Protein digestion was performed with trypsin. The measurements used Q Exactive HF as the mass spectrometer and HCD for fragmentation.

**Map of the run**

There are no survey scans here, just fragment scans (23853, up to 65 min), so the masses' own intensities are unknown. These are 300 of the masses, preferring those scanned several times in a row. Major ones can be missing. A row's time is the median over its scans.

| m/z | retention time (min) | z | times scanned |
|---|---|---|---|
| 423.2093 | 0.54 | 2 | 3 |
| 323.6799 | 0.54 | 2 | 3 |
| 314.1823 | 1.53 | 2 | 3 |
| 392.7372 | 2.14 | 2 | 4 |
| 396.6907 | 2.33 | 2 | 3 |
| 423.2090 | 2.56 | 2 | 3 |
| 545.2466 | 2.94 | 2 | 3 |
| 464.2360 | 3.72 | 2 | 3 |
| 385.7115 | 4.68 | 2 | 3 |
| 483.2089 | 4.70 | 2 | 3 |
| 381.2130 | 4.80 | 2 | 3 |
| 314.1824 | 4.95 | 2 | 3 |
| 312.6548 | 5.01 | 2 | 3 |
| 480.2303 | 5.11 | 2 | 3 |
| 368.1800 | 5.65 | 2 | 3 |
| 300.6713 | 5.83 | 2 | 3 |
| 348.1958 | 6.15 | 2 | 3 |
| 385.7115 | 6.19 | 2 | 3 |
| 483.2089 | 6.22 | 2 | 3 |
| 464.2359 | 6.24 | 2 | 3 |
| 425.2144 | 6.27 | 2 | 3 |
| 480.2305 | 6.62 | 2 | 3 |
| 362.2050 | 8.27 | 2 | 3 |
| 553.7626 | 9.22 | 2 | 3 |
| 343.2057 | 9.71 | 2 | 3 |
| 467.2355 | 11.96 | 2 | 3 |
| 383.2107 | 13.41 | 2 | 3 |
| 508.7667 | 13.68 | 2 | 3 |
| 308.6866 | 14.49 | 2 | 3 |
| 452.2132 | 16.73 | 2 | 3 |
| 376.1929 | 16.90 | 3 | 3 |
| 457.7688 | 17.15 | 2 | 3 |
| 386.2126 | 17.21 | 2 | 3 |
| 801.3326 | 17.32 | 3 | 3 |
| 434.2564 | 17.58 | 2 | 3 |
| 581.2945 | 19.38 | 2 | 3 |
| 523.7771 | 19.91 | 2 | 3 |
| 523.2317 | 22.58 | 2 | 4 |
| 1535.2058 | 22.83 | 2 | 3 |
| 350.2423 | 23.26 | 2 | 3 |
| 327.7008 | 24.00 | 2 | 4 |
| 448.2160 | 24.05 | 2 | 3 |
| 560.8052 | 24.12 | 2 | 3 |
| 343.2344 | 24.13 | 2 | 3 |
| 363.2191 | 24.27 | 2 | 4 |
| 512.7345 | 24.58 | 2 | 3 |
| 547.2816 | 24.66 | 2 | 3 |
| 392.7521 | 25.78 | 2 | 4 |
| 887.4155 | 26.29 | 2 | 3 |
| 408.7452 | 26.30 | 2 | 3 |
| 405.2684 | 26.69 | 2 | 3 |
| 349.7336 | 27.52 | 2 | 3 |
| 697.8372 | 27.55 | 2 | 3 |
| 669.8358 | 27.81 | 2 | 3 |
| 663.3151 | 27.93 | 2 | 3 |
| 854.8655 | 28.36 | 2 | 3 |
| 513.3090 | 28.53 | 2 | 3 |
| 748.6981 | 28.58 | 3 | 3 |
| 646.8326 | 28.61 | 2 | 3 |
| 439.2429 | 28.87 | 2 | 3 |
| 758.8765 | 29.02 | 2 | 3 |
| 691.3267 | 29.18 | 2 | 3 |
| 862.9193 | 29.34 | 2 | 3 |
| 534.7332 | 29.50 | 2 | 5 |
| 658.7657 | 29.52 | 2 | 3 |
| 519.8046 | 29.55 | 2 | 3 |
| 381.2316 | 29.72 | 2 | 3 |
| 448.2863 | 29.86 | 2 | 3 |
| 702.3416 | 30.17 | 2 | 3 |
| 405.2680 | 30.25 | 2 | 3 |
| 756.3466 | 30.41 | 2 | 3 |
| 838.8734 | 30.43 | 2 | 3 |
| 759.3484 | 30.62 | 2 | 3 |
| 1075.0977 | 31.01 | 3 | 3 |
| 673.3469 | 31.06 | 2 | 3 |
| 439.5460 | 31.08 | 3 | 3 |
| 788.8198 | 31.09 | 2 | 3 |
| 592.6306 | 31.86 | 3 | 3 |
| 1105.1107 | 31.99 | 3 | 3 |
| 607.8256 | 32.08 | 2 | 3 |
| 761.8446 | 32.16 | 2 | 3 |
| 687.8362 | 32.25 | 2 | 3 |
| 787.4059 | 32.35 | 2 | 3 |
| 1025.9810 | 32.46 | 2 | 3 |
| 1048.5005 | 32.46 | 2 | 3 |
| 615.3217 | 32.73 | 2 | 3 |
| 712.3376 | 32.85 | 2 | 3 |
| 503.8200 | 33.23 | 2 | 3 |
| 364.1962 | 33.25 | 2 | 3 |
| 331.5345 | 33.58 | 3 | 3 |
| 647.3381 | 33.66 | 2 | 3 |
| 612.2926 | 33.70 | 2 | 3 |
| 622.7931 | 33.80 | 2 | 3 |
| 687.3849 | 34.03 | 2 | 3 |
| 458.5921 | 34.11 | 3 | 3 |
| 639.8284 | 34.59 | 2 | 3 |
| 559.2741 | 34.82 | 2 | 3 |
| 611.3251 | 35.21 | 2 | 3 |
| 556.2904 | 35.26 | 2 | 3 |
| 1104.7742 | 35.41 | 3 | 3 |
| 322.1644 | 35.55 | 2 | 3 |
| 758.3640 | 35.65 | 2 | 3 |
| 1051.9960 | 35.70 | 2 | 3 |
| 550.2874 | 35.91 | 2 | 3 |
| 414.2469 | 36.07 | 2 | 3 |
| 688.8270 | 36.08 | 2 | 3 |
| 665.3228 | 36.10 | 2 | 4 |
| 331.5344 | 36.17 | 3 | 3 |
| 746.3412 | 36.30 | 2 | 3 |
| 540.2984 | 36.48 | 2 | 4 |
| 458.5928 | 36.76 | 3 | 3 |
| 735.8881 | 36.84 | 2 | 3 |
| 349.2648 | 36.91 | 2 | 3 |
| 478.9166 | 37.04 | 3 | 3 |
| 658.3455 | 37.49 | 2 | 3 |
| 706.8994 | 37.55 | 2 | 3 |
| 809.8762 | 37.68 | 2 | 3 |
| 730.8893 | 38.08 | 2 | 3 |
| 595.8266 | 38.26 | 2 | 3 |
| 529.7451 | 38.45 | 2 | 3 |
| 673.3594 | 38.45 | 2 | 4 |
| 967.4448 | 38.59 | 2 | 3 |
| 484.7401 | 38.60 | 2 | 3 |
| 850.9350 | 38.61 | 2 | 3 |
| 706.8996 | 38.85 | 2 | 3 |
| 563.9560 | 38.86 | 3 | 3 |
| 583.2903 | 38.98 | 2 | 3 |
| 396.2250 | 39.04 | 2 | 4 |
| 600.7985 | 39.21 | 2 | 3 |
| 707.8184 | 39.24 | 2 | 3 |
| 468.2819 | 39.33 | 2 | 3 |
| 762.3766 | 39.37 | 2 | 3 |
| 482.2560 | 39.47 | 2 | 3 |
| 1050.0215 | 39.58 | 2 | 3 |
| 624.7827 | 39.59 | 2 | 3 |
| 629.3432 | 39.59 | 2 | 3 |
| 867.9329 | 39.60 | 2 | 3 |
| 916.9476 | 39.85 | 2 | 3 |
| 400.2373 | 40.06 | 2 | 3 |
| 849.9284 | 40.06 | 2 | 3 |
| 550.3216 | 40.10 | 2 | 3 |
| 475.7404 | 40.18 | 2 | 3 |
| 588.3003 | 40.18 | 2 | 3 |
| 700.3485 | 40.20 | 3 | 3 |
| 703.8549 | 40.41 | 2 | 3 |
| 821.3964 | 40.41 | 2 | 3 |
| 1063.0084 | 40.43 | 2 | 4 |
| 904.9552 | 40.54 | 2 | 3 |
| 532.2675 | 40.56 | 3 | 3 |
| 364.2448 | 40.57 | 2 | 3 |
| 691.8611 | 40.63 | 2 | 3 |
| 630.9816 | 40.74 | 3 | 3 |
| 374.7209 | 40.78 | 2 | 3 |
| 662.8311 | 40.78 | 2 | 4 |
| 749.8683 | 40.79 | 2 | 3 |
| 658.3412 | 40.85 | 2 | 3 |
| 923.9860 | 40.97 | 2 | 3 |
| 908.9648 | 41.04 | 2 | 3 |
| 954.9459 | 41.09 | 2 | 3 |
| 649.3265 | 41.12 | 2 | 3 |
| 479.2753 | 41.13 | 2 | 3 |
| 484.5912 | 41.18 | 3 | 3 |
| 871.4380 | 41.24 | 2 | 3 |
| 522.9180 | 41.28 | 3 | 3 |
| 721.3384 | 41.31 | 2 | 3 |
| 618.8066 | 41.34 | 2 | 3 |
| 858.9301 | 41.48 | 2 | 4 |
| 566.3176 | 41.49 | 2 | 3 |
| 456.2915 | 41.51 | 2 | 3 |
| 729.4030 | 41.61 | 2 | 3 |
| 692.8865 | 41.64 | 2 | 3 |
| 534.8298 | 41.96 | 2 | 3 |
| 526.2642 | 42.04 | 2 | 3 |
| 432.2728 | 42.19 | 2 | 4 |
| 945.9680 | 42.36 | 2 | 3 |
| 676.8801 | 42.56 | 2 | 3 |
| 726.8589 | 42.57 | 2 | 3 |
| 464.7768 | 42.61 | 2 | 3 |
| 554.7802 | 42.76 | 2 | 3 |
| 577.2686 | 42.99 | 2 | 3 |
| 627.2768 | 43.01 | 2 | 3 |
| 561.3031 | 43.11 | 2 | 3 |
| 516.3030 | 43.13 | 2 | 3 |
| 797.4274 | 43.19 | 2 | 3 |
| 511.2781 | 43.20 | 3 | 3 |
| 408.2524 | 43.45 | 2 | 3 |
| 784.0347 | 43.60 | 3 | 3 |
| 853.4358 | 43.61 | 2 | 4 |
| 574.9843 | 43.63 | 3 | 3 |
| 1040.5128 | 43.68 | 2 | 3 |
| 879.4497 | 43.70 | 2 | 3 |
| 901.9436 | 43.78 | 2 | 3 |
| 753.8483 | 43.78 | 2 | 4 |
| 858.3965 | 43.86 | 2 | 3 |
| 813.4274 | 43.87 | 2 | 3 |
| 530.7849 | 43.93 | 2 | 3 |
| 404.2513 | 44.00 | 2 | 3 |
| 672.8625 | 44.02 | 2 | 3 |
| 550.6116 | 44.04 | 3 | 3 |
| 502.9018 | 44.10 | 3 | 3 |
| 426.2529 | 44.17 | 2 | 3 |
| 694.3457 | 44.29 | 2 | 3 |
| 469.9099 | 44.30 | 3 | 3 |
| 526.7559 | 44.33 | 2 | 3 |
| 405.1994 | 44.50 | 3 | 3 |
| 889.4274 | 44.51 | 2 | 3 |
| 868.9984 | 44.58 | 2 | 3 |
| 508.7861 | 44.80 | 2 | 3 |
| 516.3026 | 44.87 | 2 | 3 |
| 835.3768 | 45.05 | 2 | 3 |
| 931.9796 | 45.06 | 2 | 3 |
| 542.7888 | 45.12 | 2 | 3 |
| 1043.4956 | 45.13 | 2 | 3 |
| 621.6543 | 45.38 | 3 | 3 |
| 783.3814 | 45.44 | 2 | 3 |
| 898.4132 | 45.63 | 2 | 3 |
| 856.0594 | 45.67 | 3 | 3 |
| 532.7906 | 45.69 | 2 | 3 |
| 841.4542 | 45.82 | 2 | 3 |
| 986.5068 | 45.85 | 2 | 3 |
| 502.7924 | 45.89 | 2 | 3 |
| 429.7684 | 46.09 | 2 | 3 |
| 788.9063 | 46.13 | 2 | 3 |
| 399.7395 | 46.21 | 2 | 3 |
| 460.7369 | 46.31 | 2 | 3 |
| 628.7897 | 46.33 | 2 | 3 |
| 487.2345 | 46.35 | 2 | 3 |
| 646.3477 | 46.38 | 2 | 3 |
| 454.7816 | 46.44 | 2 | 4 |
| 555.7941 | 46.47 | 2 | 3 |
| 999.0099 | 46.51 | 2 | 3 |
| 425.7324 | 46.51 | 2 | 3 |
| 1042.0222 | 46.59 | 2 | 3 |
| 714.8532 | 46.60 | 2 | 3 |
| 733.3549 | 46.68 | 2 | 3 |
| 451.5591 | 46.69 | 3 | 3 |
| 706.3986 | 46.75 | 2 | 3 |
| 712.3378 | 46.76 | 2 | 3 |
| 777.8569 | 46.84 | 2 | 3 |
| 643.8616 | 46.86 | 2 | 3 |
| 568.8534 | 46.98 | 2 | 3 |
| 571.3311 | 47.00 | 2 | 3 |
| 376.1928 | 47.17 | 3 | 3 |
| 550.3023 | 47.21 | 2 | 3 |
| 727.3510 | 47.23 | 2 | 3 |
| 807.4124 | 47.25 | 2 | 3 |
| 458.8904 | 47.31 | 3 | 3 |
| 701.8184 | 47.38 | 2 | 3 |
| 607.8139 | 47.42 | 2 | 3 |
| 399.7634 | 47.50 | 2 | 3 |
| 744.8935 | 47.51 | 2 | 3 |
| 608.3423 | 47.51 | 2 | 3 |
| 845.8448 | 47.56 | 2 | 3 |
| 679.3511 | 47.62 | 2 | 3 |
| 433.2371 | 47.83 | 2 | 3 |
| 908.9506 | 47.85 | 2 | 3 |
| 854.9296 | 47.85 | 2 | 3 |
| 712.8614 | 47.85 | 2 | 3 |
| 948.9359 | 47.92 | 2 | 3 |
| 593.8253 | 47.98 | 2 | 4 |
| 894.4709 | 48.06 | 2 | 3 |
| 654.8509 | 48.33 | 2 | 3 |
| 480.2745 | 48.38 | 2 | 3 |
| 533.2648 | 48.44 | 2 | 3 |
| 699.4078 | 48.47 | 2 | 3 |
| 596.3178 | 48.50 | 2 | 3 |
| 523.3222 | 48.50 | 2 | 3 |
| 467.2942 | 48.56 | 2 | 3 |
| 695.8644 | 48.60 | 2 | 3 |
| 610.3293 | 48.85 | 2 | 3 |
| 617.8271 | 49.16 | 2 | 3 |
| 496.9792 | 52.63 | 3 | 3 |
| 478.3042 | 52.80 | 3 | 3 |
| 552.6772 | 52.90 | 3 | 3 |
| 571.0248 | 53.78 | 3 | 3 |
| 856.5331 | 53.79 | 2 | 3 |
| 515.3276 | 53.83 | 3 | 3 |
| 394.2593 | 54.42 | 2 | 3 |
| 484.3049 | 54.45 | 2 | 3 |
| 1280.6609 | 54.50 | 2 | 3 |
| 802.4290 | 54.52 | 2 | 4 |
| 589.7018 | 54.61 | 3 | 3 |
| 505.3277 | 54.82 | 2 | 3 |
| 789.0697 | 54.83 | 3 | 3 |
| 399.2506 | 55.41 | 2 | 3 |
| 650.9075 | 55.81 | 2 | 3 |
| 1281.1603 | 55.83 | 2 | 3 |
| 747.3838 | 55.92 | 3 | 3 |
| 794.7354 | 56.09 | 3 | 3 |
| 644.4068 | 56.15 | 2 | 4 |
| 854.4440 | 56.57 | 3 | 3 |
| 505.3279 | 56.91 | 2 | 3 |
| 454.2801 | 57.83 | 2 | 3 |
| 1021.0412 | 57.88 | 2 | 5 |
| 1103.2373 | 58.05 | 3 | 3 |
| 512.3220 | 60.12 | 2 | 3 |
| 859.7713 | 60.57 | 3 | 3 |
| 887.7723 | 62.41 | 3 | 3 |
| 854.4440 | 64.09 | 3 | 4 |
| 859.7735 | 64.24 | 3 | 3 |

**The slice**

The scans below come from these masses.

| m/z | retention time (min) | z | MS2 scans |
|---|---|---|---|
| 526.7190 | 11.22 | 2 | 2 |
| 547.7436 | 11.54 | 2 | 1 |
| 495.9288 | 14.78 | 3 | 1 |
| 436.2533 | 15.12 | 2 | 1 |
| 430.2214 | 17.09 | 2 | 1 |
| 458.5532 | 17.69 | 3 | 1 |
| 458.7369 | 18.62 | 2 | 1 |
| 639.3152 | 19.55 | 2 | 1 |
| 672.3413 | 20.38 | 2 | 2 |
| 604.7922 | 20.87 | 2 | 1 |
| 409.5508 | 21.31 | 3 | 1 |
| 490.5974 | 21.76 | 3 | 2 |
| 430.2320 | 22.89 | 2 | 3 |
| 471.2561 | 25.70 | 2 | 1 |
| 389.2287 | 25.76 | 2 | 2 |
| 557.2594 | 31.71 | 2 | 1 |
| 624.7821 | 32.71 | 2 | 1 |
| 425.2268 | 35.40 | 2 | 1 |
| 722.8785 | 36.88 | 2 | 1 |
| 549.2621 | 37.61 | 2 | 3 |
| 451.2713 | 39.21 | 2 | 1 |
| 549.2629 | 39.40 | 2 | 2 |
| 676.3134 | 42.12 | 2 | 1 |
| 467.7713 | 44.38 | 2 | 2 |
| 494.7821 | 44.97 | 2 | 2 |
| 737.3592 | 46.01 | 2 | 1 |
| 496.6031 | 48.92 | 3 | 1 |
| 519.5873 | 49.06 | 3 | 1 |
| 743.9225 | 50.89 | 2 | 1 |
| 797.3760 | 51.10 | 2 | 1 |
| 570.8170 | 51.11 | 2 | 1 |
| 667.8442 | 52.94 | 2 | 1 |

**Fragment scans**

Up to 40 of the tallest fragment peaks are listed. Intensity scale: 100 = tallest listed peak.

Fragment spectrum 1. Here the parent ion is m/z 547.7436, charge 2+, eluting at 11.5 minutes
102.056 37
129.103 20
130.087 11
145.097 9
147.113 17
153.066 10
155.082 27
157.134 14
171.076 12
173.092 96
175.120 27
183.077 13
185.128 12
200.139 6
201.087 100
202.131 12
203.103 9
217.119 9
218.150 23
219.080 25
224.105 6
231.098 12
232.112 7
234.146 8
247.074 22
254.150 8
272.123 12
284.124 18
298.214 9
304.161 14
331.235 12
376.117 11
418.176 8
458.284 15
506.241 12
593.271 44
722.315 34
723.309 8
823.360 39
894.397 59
Candidate: unassigned

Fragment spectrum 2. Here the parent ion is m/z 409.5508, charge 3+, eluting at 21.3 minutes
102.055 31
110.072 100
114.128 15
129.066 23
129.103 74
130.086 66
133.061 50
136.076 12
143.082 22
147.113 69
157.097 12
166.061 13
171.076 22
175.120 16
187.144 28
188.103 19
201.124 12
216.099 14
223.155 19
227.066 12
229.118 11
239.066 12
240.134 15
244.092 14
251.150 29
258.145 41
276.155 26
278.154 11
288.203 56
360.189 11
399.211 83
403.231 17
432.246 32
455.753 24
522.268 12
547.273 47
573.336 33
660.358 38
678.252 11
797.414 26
Candidate: NTTIHIDGVEK
Chance of being right: 0.99
Identified fragments: {"102.055": "Imm-E", "110.072": "Imm-H", "129.103": "y1-H2O", "130.086": "y1-NH3", "147.113": "y1", "157.097": "internal-GV", "188.103": "a2", "201.124": "internal-ID-CO", "216.099": "b2", "223.155": "internal-IH-CO", "229.118": "internal-ID", "251.150": "internal-IH", "258.145": "y2-H2O", "276.155": "y2", "399.211": "y7 2+", "432.246": "y4", "455.753": "y8 2+", "547.273": "y5", "660.358": "y6", "797.414": "y7"}

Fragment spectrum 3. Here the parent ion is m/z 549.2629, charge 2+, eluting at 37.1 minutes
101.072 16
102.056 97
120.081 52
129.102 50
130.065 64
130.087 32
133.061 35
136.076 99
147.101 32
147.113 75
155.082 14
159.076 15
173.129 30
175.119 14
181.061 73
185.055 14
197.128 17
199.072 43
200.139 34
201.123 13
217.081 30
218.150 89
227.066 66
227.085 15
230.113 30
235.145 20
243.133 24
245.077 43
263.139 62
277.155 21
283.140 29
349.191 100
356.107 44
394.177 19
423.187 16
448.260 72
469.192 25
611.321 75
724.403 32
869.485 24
Candidate: EDELYVMAK
Chance of being right: 0.99
Identified fragments: {"102.056": "a1", "129.102": "y1-H2O", "130.087": "y1-NH3", "136.076": "Imm-Y", "147.113": "y1", "200.139": "y2-H2O", "201.123": "y2-NH3", "217.081": "a2", "218.150": "y2", "227.066": "b2-H2O", "235.145": "internal-YV-CO", "243.133": "internal-EL", "245.077": "b2", "263.139": "internal-YV", "277.155": "internal-LY", "349.191": "y3", "356.107": "b3-H2O", "394.177": "internal-YVM", "448.260": "y4", "469.192": "b4-H2O", "611.321": "y5", "724.403": "y6"}

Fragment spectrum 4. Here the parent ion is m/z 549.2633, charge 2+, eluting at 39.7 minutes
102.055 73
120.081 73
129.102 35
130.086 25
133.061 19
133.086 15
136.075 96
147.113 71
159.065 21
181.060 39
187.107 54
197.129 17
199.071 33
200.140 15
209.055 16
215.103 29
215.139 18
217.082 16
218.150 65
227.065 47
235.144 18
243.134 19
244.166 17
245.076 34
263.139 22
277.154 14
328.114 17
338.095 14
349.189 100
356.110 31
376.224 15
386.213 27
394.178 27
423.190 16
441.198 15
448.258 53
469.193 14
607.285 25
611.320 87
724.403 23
The same precursor as scan 3, but 3 min later. Shared peaks include scan 3's b2, y1, y2, y3, y4, y5 and y6.
Candidate: EDELYVMAK
Chance of being right: 0.99
Identified fragments: {"102.055": "a1", "129.102": "y1-H2O", "130.086": "y1-NH3", "136.075": "Imm-Y", "147.113": "y1", "200.140": "y2-H2O", "215.139": "internal-EL-CO", "217.082": "a2", "218.150": "y2", "227.065": "b2-H2O", "235.144": "internal-YV-CO", "243.134": "internal-EL", "245.076": "b2", "263.139": "internal-YV", "277.154": "internal-LY", "349.189": "y3", "356.110": "b3-H2O", "376.224": "internal-LYV", "394.178": "internal-YVM", "448.258": "y4", "469.193": "b4-H2O", "611.320": "y5", "724.403": "y6"}

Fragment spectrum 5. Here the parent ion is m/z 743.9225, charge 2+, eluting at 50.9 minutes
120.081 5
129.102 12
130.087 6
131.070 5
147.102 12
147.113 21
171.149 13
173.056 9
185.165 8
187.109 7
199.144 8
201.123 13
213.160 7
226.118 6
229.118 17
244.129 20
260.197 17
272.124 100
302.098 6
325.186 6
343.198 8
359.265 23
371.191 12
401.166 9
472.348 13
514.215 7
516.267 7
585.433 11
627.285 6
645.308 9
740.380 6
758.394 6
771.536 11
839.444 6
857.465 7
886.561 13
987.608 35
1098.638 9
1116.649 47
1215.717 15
Candidate: GDVVETDSVLIVLK
Chance of being right: 0.99
Identified fragments: {"129.102": "y1-H2O", "130.087": "y1-NH3", "147.113": "y1", "171.149": "internal-VV-CO", "173.056": "b2", "185.165": "internal-VL-CO", "187.109": "internal-SV", "199.144": "internal-VV", "201.123": "internal-VE-CO", "213.160": "internal-VL", "229.118": "internal-VE", "244.129": "a3", "260.197": "y2", "272.124": "b3", "343.198": "a4", "359.265": "y3", "371.191": "b4", "472.348": "y4", "585.433": "y5", "771.536": "y7", "886.561": "y8", "987.608": "y9", "1098.638": "y10-H2O", "1116.649": "y10", "1215.717": "y11"}

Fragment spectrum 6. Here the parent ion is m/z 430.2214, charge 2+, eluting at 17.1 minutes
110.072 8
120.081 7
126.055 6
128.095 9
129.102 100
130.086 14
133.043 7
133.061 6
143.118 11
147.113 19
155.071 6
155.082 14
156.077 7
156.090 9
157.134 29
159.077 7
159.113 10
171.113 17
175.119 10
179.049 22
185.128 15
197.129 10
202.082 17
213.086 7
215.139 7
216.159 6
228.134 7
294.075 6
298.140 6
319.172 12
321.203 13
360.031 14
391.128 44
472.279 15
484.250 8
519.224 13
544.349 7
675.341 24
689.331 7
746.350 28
Candidate: LGGLKPDC(+57.02)
Chance of being right: 0.99
Identified fragments: {"133.043": "Imm-C(cam)", "143.118": "a2", "171.113": "b2", "179.049": "y1", "228.134": "b3", "294.075": "y2", "391.128": "y3", "519.224": "y4", "689.331": "y6", "746.350": "y7"}

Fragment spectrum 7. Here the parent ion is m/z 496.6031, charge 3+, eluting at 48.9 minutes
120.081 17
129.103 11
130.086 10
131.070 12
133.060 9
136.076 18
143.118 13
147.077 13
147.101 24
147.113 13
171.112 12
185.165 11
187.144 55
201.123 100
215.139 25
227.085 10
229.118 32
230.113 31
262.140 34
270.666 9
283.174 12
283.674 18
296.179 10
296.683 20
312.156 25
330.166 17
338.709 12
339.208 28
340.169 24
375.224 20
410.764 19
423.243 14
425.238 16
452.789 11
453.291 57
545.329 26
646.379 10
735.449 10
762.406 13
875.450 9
Candidate: DLTIVANDTGLIDK
Chance of being right: 0.99
Identified fragments: {"129.103": "y1-H2O", "130.086": "y1-NH3", "147.113": "y1", "201.123": "a2", "229.118": "b2", "262.140": "y2", "312.156": "b3-H2O", "330.166": "b3", "375.224": "y3", "425.238": "b4-H2O", "545.329": "y5", "646.379": "y6", "875.450": "y8"}

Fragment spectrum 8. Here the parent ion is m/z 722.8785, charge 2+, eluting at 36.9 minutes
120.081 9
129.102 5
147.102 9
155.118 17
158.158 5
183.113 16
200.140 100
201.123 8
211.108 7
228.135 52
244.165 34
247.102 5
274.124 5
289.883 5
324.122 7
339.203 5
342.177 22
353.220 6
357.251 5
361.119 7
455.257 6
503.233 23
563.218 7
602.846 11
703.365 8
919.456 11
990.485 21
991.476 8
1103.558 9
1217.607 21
Candidate: NINLATTNMDIPK
Chance of being right: 0.99
Identified fragments: {"129.102": "y1-H2O", "200.140": "a2", "211.108": "b2-NH3", "228.135": "b2", "244.165": "y2", "342.177": "b3", "357.251": "y3", "361.119": "internal-NMD", "455.257": "b4", "919.456": "y8", "990.485": "y9", "1103.558": "y10", "1217.607": "y11"}

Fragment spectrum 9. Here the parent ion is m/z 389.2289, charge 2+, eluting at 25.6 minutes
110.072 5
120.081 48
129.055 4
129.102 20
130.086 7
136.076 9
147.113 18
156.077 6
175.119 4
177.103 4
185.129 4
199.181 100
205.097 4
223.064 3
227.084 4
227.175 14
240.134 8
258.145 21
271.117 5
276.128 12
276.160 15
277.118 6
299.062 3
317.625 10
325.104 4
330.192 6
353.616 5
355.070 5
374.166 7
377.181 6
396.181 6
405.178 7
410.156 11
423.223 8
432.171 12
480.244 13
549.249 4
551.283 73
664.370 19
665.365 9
Candidate: LIAGFEK
Chance of being right: 0.99
Identified fragments: {"120.081": "Imm-F", "129.102": "y1-H2O", "130.086": "y1-NH3", "147.113": "y1", "177.103": "internal-GF-CO", "185.129": "internal-IA", "199.181": "a2", "205.097": "internal-GF", "227.175": "b2", "258.145": "y2-H2O", "277.118": "internal-FE", "405.178": "internal-AGFE", "423.223": "y3", "480.244": "y4", "551.283": "y5", "664.370": "y6"}

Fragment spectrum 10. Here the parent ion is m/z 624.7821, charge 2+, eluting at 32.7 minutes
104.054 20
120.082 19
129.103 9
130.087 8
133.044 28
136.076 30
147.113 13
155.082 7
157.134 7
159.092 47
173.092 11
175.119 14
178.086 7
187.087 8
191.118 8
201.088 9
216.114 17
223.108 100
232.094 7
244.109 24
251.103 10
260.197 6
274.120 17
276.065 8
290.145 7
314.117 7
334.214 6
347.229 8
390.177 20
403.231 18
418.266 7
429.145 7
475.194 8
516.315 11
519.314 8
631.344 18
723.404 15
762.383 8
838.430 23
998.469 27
Candidate: no confident match

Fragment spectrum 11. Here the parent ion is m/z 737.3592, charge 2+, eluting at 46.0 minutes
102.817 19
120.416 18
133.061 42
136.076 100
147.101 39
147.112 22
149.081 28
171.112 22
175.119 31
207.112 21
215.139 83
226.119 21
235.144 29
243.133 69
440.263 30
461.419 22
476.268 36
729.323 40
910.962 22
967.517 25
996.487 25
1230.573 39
Candidate: no confident match

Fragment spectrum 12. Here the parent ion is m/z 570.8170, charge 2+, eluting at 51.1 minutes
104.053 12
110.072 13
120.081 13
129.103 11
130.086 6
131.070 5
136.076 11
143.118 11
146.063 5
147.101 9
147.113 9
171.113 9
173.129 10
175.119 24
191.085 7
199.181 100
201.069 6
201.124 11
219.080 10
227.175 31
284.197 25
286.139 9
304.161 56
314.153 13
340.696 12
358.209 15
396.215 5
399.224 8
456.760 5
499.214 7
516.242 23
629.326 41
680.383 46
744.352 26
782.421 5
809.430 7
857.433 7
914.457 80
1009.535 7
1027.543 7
Candidate: LLGLDLPDER
Chance of being right: 0.99
Identified fragments: {"143.118": "internal-LG-CO", "171.113": "internal-LG", "175.119": "y1", "199.181": "a2", "227.175": "b2", "284.197": "b3", "286.139": "internal-GLD", "304.161": "y2", "399.224": "internal-LGLD", "499.214": "y4-NH3", "516.242": "y4", "629.326": "y5", "744.352": "y6", "857.433": "y7", "914.457": "y8", "1009.535": "y9-H2O", "1027.543": "y9"}

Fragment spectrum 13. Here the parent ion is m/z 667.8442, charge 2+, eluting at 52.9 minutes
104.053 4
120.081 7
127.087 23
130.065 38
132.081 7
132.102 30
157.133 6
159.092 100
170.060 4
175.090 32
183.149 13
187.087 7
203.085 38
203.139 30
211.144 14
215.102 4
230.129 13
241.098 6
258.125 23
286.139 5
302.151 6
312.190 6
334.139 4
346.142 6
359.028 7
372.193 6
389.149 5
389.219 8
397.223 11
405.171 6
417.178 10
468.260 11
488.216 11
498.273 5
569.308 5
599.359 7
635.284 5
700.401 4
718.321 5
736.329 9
Candidate: AMVDAFTPIWAL
Chance of being right: 0.99
Identified fragments: {"104.053": "Imm-M", "120.081": "Imm-F", "132.102": "y1", "159.092": "Imm-W", "175.090": "a2", "183.149": "internal-PI-CO", "203.085": "b2", "203.139": "y2", "211.144": "internal-PI", "215.102": "internal-VD", "230.129": "internal-WA-CO", "258.125": "internal-WA", "286.139": "internal-VDA", "302.151": "b3", "312.190": "internal-TPI", "334.139": "internal-DAF", "346.142": "internal-MVD", "389.219": "y3", "397.223": "internal-PIW", "417.178": "b4", "468.260": "internal-PIWA", "488.216": "b5", "498.273": "internal-TPIW", "599.359": "y5", "635.284": "b6", "700.401": "y6", "718.321": "b7-H2O", "736.329": "b7"}

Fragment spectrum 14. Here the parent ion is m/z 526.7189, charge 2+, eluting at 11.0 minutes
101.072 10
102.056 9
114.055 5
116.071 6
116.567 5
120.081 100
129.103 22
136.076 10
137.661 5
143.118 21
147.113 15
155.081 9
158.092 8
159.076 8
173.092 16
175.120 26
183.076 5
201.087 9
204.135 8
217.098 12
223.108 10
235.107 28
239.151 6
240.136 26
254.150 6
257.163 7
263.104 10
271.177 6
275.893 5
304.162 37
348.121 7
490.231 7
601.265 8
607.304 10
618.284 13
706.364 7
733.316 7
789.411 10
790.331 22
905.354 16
Candidate: FDGDQADER
Chance of being right: 0.99
Identified fragments: {"101.072": "Imm-Q", "102.056": "Imm-E", "120.081": "Imm-F", "158.092": "y1-NH3", "175.120": "y1", "235.107": "a2", "263.104": "b2", "304.162": "y2", "490.231": "y4", "601.265": "y5-NH3", "618.284": "y5", "733.316": "y6", "790.331": "y7", "905.354": "y8"}

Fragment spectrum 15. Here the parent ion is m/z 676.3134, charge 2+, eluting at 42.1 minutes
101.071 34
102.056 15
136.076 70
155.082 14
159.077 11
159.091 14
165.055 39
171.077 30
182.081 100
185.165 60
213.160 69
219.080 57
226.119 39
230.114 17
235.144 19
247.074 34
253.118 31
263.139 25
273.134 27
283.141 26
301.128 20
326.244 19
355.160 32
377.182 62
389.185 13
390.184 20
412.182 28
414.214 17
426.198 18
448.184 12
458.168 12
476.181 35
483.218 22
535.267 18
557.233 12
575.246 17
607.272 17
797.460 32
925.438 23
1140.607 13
Candidate: DMTGAVLGPQEAY
Chance of being right: 0.99
Identified fragments: {"101.071": "Imm-Q", "102.056": "Imm-E", "136.076": "Imm-Y", "182.081": "y1", "219.080": "a2", "230.114": "internal-TGA", "247.074": "b2", "253.118": "y2", "283.141": "internal-GPQ", "355.160": "internal-PQE", "412.182": "internal-GPQE", "426.198": "internal-PQEA", "448.184": "a5", "458.168": "b5-H2O", "476.181": "b5", "557.233": "b6-H2O", "575.246": "b6", "607.272": "y5"}

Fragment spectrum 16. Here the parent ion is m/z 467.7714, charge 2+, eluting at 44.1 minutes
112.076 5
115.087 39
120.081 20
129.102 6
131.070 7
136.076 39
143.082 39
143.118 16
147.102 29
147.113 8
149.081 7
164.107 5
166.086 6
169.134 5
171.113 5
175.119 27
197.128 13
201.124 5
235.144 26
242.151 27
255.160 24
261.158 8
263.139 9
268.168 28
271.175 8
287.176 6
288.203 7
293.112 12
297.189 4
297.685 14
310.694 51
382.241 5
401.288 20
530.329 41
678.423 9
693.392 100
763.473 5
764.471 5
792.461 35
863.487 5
Candidate: AAVYEIIR
Chance of being right: 0.99
Identified fragments: {"115.087": "a2", "136.076": "Imm-Y", "143.082": "b2", "143.118": "internal-AV-CO", "171.113": "internal-AV", "175.119": "y1", "235.144": "internal-VY-CO", "242.151": "b3", "263.139": "internal-VY", "271.175": "y2-NH3", "288.203": "y2", "293.112": "internal-YE", "401.288": "y3", "530.329": "y4", "693.392": "y5", "792.461": "y6"}

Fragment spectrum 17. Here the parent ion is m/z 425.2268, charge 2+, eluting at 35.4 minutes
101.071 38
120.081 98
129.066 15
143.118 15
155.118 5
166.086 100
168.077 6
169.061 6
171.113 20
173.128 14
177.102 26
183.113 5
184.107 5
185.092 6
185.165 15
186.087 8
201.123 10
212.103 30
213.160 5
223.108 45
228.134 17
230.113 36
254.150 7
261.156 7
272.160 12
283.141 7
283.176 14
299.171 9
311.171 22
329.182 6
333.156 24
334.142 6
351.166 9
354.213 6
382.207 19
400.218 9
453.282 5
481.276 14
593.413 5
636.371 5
Candidate: GATVAVQGF
Chance of being right: 0.99
Identified fragments: {"101.071": "a2", "120.081": "Imm-F", "129.066": "b2", "143.118": "internal-VA-CO", "166.086": "y1", "171.113": "internal-VA", "173.128": "internal-TV-CO", "183.113": "internal-TV-H2O", "186.087": "internal-QG", "201.123": "internal-TV", "212.103": "b3-H2O", "223.108": "y2", "228.134": "internal-VQ", "230.113": "b3", "254.150": "internal-ATV-H2O", "272.160": "internal-ATV", "299.171": "internal-AVQ", "311.171": "b4-H2O", "329.182": "b4", "333.156": "y3-H2O", "334.142": "y3-NH3", "351.166": "y3", "382.207": "b5-H2O", "400.218": "b5", "481.276": "b6-H2O"}

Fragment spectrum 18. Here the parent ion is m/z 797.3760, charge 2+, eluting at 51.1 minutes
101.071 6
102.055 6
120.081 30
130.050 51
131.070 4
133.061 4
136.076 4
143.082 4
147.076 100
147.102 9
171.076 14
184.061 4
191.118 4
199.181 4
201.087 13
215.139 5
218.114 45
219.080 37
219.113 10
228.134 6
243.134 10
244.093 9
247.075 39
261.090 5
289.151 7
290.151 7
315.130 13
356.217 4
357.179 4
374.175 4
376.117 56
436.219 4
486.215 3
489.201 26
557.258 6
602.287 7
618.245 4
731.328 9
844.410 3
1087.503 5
Candidate: DMELIELNEAFAAQ
Chance of being right: 0.99
Identified fragments: {"101.071": "Imm-Q", "102.055": "Imm-E", "120.081": "Imm-F", "130.050": "y1-NH3", "143.082": "internal-AA", "147.076": "y1", "191.118": "internal-AF-CO", "201.087": "y2-NH3", "215.139": "internal-EL-CO", "218.114": "y2", "219.080": "a2", "219.113": "internal-AF", "228.134": "internal-LN", "243.134": "internal-EL", "244.093": "internal-NE", "247.075": "b2", "261.090": "internal-ME", "289.151": "y3", "290.151": "internal-AFA", "315.130": "internal-NEA", "356.217": "internal-ELI", "357.179": "internal-ELN", "374.175": "internal-MEL", "376.117": "b3", "436.219": "y4", "489.201": "b4", "602.287": "b5", "731.328": "b6", "844.410": "b7", "1087.503": "b9"}

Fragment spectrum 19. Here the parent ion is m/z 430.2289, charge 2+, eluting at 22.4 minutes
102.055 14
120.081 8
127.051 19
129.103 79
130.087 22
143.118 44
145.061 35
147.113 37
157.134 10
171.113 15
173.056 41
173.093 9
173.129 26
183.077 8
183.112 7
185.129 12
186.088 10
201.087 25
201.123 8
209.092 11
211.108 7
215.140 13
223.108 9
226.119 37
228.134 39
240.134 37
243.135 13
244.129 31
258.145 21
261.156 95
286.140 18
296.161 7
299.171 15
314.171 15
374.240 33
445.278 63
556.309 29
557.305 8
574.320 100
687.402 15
Candidate: GVEEAVKAG
Chance of being right: 0.60
Lower-ranked matches: ALGEDIGGK - 0.05
More than one sequence is compatible with the scan.
Identified fragments (best match): {"102.055": "Imm-E", "129.103": "a2", "258.145": "a3", "286.140": "b3", "374.240": "y4", "445.278": "y5", "556.309": "y6-H2O", "574.320": "y6"}

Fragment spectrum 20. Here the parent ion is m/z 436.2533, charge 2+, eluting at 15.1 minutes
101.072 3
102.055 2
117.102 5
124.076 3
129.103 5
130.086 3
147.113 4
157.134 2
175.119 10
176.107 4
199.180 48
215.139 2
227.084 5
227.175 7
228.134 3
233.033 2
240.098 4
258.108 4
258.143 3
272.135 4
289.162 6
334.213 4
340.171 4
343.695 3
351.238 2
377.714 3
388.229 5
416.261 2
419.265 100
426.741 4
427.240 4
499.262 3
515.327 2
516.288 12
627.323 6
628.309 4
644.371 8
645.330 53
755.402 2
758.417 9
Candidate: LIEQVNR
Chance of being right: 0.98
Identified fragments: {"101.072": "Imm-Q", "102.055": "Imm-E", "175.119": "y1", "199.180": "a2", "227.175": "b2", "228.134": "internal-QV", "240.098": "internal-EQ-H2O", "258.108": "internal-EQ", "272.135": "y2-NH3", "289.162": "y2", "388.229": "y3", "499.262": "y4-NH3", "516.288": "y4", "627.323": "y5-H2O", "628.309": "y5-NH3", "645.330": "y5", "758.417": "y6"}

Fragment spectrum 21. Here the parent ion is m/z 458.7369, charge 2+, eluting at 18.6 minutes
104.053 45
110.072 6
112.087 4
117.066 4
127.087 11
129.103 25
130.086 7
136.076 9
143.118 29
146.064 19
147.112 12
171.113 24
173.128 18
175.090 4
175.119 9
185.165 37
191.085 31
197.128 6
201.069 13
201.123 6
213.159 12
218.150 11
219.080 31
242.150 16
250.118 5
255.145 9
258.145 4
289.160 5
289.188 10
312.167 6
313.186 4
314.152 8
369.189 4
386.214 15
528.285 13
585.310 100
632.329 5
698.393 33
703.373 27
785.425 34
Candidate: MSIGAAGGPR
Chance of being right: 0.99
Identified fragments: {"104.053": "Imm-M", "112.087": "Imm-R-NH3", "143.118": "internal-IG-CO", "171.113": "internal-IG", "173.128": "internal-SI-CO", "175.119": "y1", "191.085": "a2", "201.069": "b2-H2O", "201.123": "internal-SI", "219.080": "b2", "242.150": "internal-IGA", "255.145": "y2-NH3", "258.145": "internal-SIG", "312.167": "y3-NH3", "313.186": "internal-IGAA", "314.152": "b3-H2O", "369.189": "y4-NH3", "386.214": "y4", "528.285": "y6", "585.310": "y7", "698.393": "y8", "785.425": "y9"}

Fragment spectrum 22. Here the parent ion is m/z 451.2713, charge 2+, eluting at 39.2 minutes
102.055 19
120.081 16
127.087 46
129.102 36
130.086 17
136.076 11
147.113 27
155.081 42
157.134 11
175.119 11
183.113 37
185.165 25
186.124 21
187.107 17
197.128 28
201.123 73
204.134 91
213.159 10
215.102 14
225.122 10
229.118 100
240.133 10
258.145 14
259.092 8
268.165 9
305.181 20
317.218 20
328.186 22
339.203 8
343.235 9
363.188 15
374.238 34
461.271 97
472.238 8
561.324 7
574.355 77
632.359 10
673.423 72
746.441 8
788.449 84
Candidate: IDVLSGLGK
Chance of being right: 0.99
Identified fragments: {"129.102": "y1-H2O", "130.086": "y1-NH3", "147.113": "y1", "185.165": "internal-VL-CO", "186.124": "y2-H2O", "187.107": "y2-NH3", "201.123": "a2", "204.134": "y2", "213.159": "internal-VL", "215.102": "internal-DV", "229.118": "b2", "240.133": "internal-LSG-H2O", "258.145": "internal-LSG", "317.218": "y3", "328.186": "b3", "374.238": "y4", "461.271": "y5", "574.355": "y6", "673.423": "y7", "788.449": "y8"}
Further peaks fit a co-eluting peptide: GPLAVVTDK, 2+, precursor 450.26. Ions: b2 155.081, b3 268.165, b4 339.203, y3 363.188, y5 561.324, y6 632.359

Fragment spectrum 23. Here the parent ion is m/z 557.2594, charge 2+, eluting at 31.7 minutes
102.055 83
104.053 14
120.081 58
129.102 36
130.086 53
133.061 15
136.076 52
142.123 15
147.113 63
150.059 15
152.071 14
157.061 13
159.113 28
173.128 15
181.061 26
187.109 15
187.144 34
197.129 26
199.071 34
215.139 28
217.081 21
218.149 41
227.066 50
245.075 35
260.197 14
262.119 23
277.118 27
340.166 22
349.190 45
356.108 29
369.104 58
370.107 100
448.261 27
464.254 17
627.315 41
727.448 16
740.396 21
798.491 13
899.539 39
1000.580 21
Against scan 4, this peptide measures about 15.99 Da heavier. Shared peaks include that scan's b2, y1 and y2. Moved by the same mass: that scan's y4 to 464.254, y5 to 627.315, y6 to 740.396.
Candidate: EDELYVM(+15.99)AK
Chance of being right: 0.99
Identified fragments: {"102.055": "a1", "104.053": "Imm-M", "129.102": "y1-H2O", "130.086": "y1-NH3", "136.076": "Imm-Y", "147.113": "y1", "217.081": "a2", "218.149": "y2", "227.066": "b2-H2O", "245.075": "b2", "356.108": "b3-H2O", "464.254": "y4", "627.315": "y5", "740.396": "y6"}

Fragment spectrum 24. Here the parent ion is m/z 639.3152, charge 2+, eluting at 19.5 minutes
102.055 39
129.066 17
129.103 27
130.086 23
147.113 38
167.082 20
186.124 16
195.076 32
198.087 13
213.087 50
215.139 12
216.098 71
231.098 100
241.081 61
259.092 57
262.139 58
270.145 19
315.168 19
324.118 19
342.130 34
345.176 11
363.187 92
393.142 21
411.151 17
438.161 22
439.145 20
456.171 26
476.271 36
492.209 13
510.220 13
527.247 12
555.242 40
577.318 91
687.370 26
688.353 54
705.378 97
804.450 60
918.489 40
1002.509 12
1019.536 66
Candidate: EETNVQTLTDK
Chance of being right: 0.99
Identified fragments: {"102.055": "a1", "129.103": "y1-H2O", "130.086": "y1-NH3", "147.113": "y1", "198.087": "internal-TN-H2O", "215.139": "internal-TL", "216.098": "internal-TN", "231.098": "a2", "241.081": "b2-H2O", "259.092": "b2", "262.139": "y2", "315.168": "internal-TNV", "342.130": "b3-H2O", "345.176": "y3-H2O", "363.187": "y3", "456.171": "b4-H2O", "476.271": "y4", "555.242": "b5-H2O", "577.318": "y5", "687.370": "y6-H2O", "688.353": "y6-NH3", "705.378": "y6", "804.450": "y7", "918.489": "y8", "1002.509": "y9-NH3", "1019.536": "y9"}

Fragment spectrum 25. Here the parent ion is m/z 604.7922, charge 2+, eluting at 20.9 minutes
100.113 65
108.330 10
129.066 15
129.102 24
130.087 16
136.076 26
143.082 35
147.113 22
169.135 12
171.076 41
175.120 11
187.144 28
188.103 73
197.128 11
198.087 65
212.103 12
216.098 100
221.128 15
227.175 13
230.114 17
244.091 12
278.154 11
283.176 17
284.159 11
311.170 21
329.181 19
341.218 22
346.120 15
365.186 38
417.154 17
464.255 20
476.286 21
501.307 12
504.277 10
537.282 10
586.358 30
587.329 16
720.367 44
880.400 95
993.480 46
Candidate: NTIC(+57.02)GQAVSMK
Chance of being right: 0.99
Identified fragments: {"129.102": "y1-H2O", "130.087": "y1-NH3", "147.113": "y1", "188.103": "a2", "198.087": "b2-H2O", "216.098": "b2", "278.154": "y2", "311.170": "b3-H2O", "329.181": "b3", "346.120": "internal-C(+57.02)GQ", "365.186": "y3", "417.154": "internal-C(+57.02)GQA", "464.255": "y4", "720.367": "y7", "880.400": "y8", "993.480": "y9"}

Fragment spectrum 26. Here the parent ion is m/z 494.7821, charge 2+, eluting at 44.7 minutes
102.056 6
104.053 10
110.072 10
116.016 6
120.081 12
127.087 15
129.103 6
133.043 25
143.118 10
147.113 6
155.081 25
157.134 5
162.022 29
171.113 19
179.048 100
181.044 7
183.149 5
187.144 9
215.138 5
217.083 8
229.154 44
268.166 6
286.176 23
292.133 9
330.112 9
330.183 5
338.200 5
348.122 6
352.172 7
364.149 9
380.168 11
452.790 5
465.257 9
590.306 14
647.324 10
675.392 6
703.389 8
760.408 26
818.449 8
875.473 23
Candidate: LGANHPIGPL
Chance of being right: 0.99
Identified fragments: {"110.072": "Imm-H", "143.118": "a2", "171.113": "b2", "229.154": "y2", "268.166": "y3-H2O", "286.176": "y3", "380.168": "internal-GANH", "590.306": "b6", "675.392": "a7", "703.389": "b7", "760.408": "b8", "818.449": "y8", "875.473": "y9"}

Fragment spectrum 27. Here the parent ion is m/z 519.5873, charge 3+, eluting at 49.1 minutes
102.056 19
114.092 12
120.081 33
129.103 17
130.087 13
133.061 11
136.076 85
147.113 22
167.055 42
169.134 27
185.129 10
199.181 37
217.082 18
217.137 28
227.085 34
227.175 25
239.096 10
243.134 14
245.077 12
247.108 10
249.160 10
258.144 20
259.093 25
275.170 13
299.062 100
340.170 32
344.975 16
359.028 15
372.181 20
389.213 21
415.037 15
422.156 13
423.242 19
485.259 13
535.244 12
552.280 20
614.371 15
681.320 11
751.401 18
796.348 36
Candidate: LLEEYIDEYNQK
Chance of being right: 0.99
Identified fragments: {"102.056": "Imm-E", "129.103": "y1-H2O", "130.087": "y1-NH3", "136.076": "Imm-Y", "147.113": "y1", "199.181": "a2", "227.175": "b2", "258.144": "y2-NH3", "275.170": "y2", "389.213": "y3", "422.156": "internal-EEY", "485.259": "b4", "535.244": "y4-NH3", "552.280": "y4", "681.320": "y5", "796.348": "y6"}

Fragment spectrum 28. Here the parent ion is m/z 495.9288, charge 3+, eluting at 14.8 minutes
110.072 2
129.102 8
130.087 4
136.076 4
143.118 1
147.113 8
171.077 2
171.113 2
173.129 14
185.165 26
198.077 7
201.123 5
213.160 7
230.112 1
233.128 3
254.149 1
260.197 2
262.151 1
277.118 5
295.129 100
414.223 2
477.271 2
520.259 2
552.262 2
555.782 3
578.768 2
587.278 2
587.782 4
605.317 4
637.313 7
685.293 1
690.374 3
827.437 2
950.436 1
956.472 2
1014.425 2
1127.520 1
Candidate: VIVAM(+15.99)EHTSNGAIK
Chance of being right: 0.99
Identified fragments: {"110.072": "Imm-H", "129.102": "y1-H2O", "130.087": "y1-NH3", "147.113": "y1", "185.165": "a2", "213.160": "b2", "260.197": "y2", "414.223": "y8 2+", "520.259": "y10-CH4SO 2+", "552.262": "y10 2+", "555.782": "y11-CH4SO 2+", "587.782": "y11 2+", "605.317": "y12-CH4SO 2+", "637.313": "y12 2+", "690.374": "y7", "827.437": "y8", "956.472": "y9"}

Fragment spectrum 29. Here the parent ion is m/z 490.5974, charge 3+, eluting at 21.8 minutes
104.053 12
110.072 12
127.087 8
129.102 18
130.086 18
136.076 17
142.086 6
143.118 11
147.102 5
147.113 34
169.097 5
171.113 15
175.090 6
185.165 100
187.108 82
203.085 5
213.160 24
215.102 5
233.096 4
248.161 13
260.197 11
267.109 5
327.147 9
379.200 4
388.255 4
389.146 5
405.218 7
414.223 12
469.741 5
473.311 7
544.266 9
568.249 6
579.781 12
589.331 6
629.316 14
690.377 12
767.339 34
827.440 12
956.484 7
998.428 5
Relative to scan 28, the neutral mass is about 15.99 Da lighter. Shared peaks include scan 28's b2, y1, y2, y7, y8, y8 2+ and y9. Shifted by that mass, divided by the ion's charge: scan 28's y10 2+ to 544.266, y11 2+ to 579.781, y12 2+ to 629.316.
Candidate: VIVAMEHTSNGAIK
Chance of being right: 0.99
Identified fragments: {"104.053": "Imm-M", "110.072": "Imm-H", "129.102": "y1-H2O", "130.086": "y1-NH3", "143.118": "internal-VA-CO", "147.113": "y1", "171.113": "internal-VA", "175.090": "internal-AM-CO", "185.165": "a2", "203.085": "internal-AM", "213.160": "b2", "260.197": "y2", "267.109": "internal-EH", "388.255": "y4", "405.218": "y8-H2O 2+", "414.223": "y8 2+", "469.741": "y9-H2O 2+", "544.266": "y10 2+", "579.781": "y11 2+", "589.331": "y6", "629.316": "y12 2+", "690.377": "y7", "827.440": "y8", "956.484": "y9"}

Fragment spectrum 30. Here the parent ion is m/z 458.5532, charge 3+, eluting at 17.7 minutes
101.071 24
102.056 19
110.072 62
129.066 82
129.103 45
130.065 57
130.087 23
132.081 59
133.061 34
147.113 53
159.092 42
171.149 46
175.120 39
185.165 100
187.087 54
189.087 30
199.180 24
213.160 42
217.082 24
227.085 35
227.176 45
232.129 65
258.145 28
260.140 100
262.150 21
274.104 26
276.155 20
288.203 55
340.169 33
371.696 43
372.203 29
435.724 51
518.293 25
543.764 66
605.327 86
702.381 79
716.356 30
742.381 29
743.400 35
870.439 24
Candidate: TWSEGAHSTEIR
Chance of being right: 0.99
Identified fragments: {"102.056": "Imm-E", "110.072": "Imm-H", "159.092": "Imm-W", "175.120": "y1", "260.140": "a2", "274.104": "internal-SEG", "288.203": "y2", "371.696": "y6 2+", "435.724": "y8 2+", "518.293": "y4", "543.764": "y10 2+", "605.327": "y5", "742.381": "y6", "870.439": "y8"}

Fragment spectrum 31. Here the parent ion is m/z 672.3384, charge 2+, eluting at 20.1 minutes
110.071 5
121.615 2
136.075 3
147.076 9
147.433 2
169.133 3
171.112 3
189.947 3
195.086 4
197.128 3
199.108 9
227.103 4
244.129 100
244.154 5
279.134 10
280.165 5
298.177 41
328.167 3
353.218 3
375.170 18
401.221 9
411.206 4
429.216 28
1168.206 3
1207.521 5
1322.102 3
Candidate: none found

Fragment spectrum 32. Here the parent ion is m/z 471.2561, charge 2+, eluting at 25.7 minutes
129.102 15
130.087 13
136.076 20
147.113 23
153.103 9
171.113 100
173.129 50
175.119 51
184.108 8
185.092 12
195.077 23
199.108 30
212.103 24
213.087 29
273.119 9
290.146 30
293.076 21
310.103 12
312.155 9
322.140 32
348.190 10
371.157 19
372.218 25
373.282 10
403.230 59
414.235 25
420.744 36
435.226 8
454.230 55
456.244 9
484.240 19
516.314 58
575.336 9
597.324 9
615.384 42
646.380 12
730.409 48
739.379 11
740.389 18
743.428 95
Candidate: NPDVLIDR
Chance of being right: 0.99
Identified fragments: {"175.119": "y1", "184.108": "a2", "195.077": "b2-NH3", "212.103": "b2", "273.119": "y2-NH3", "290.146": "y2", "310.103": "b3-NH3", "312.155": "internal-PDV", "403.230": "y3", "414.235": "y7 2+", "516.314": "y4", "615.384": "y5", "730.409": "y6"}
Further peaks fit a co-eluting peptide: TPPASDLLK, 2+, precursor 471.27. Ions: y1 147.113, b2 199.108, y3 373.282, b5 454.230, y5 575.336, y6 646.380, y7 743.428

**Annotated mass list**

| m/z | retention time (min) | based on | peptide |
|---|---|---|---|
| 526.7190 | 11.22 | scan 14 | FDGDQADER |
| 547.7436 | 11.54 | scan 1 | not assigned |
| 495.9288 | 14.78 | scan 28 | VIVAM(+15.99)EHTSNGAIK |
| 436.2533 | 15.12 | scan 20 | LIEQVNR |
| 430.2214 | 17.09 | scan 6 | LGGLKPDC(+57.02) |
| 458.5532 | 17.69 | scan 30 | TWSEGAHSTEIR |
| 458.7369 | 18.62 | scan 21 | MSIGAAGGPR |
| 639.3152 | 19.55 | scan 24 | EETNVQTLTDK |
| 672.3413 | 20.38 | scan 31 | not assigned |
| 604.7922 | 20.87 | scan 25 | NTIC(+57.02)GQAVSMK |
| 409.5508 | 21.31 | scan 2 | NTTIHIDGVEK |
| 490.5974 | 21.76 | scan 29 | VIVAMEHTSNGAIK |
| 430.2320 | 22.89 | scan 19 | GVEEAVKAG (uncertain) |
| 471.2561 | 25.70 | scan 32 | NPDVLIDR |
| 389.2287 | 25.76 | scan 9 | LIAGFEK |
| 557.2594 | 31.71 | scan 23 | EDELYVM(+15.99)AK |
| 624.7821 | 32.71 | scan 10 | not assigned |
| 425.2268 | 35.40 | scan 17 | GATVAVQGF |
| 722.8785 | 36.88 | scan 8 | NINLATTNMDIPK |
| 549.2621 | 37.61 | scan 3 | EDELYVMAK |
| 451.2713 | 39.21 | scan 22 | IDVLSGLGK |
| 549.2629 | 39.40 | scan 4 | EDELYVMAK |
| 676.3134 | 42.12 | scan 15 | DMTGAVLGPQEAY |
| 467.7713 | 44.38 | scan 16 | AAVYEIIR |
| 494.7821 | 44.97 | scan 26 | LGANHPIGPL |
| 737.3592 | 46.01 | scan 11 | not assigned |
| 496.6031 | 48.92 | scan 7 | DLTIVANDTGLIDK |
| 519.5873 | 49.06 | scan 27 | LLEEYIDEYNQK |
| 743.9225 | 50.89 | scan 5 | GDVVETDSVLIVLK |
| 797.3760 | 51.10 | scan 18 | DMELIELNEAFAAQ |
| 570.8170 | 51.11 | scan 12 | LLGLDLPDER |
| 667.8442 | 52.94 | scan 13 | AMVDAFTPIWAL |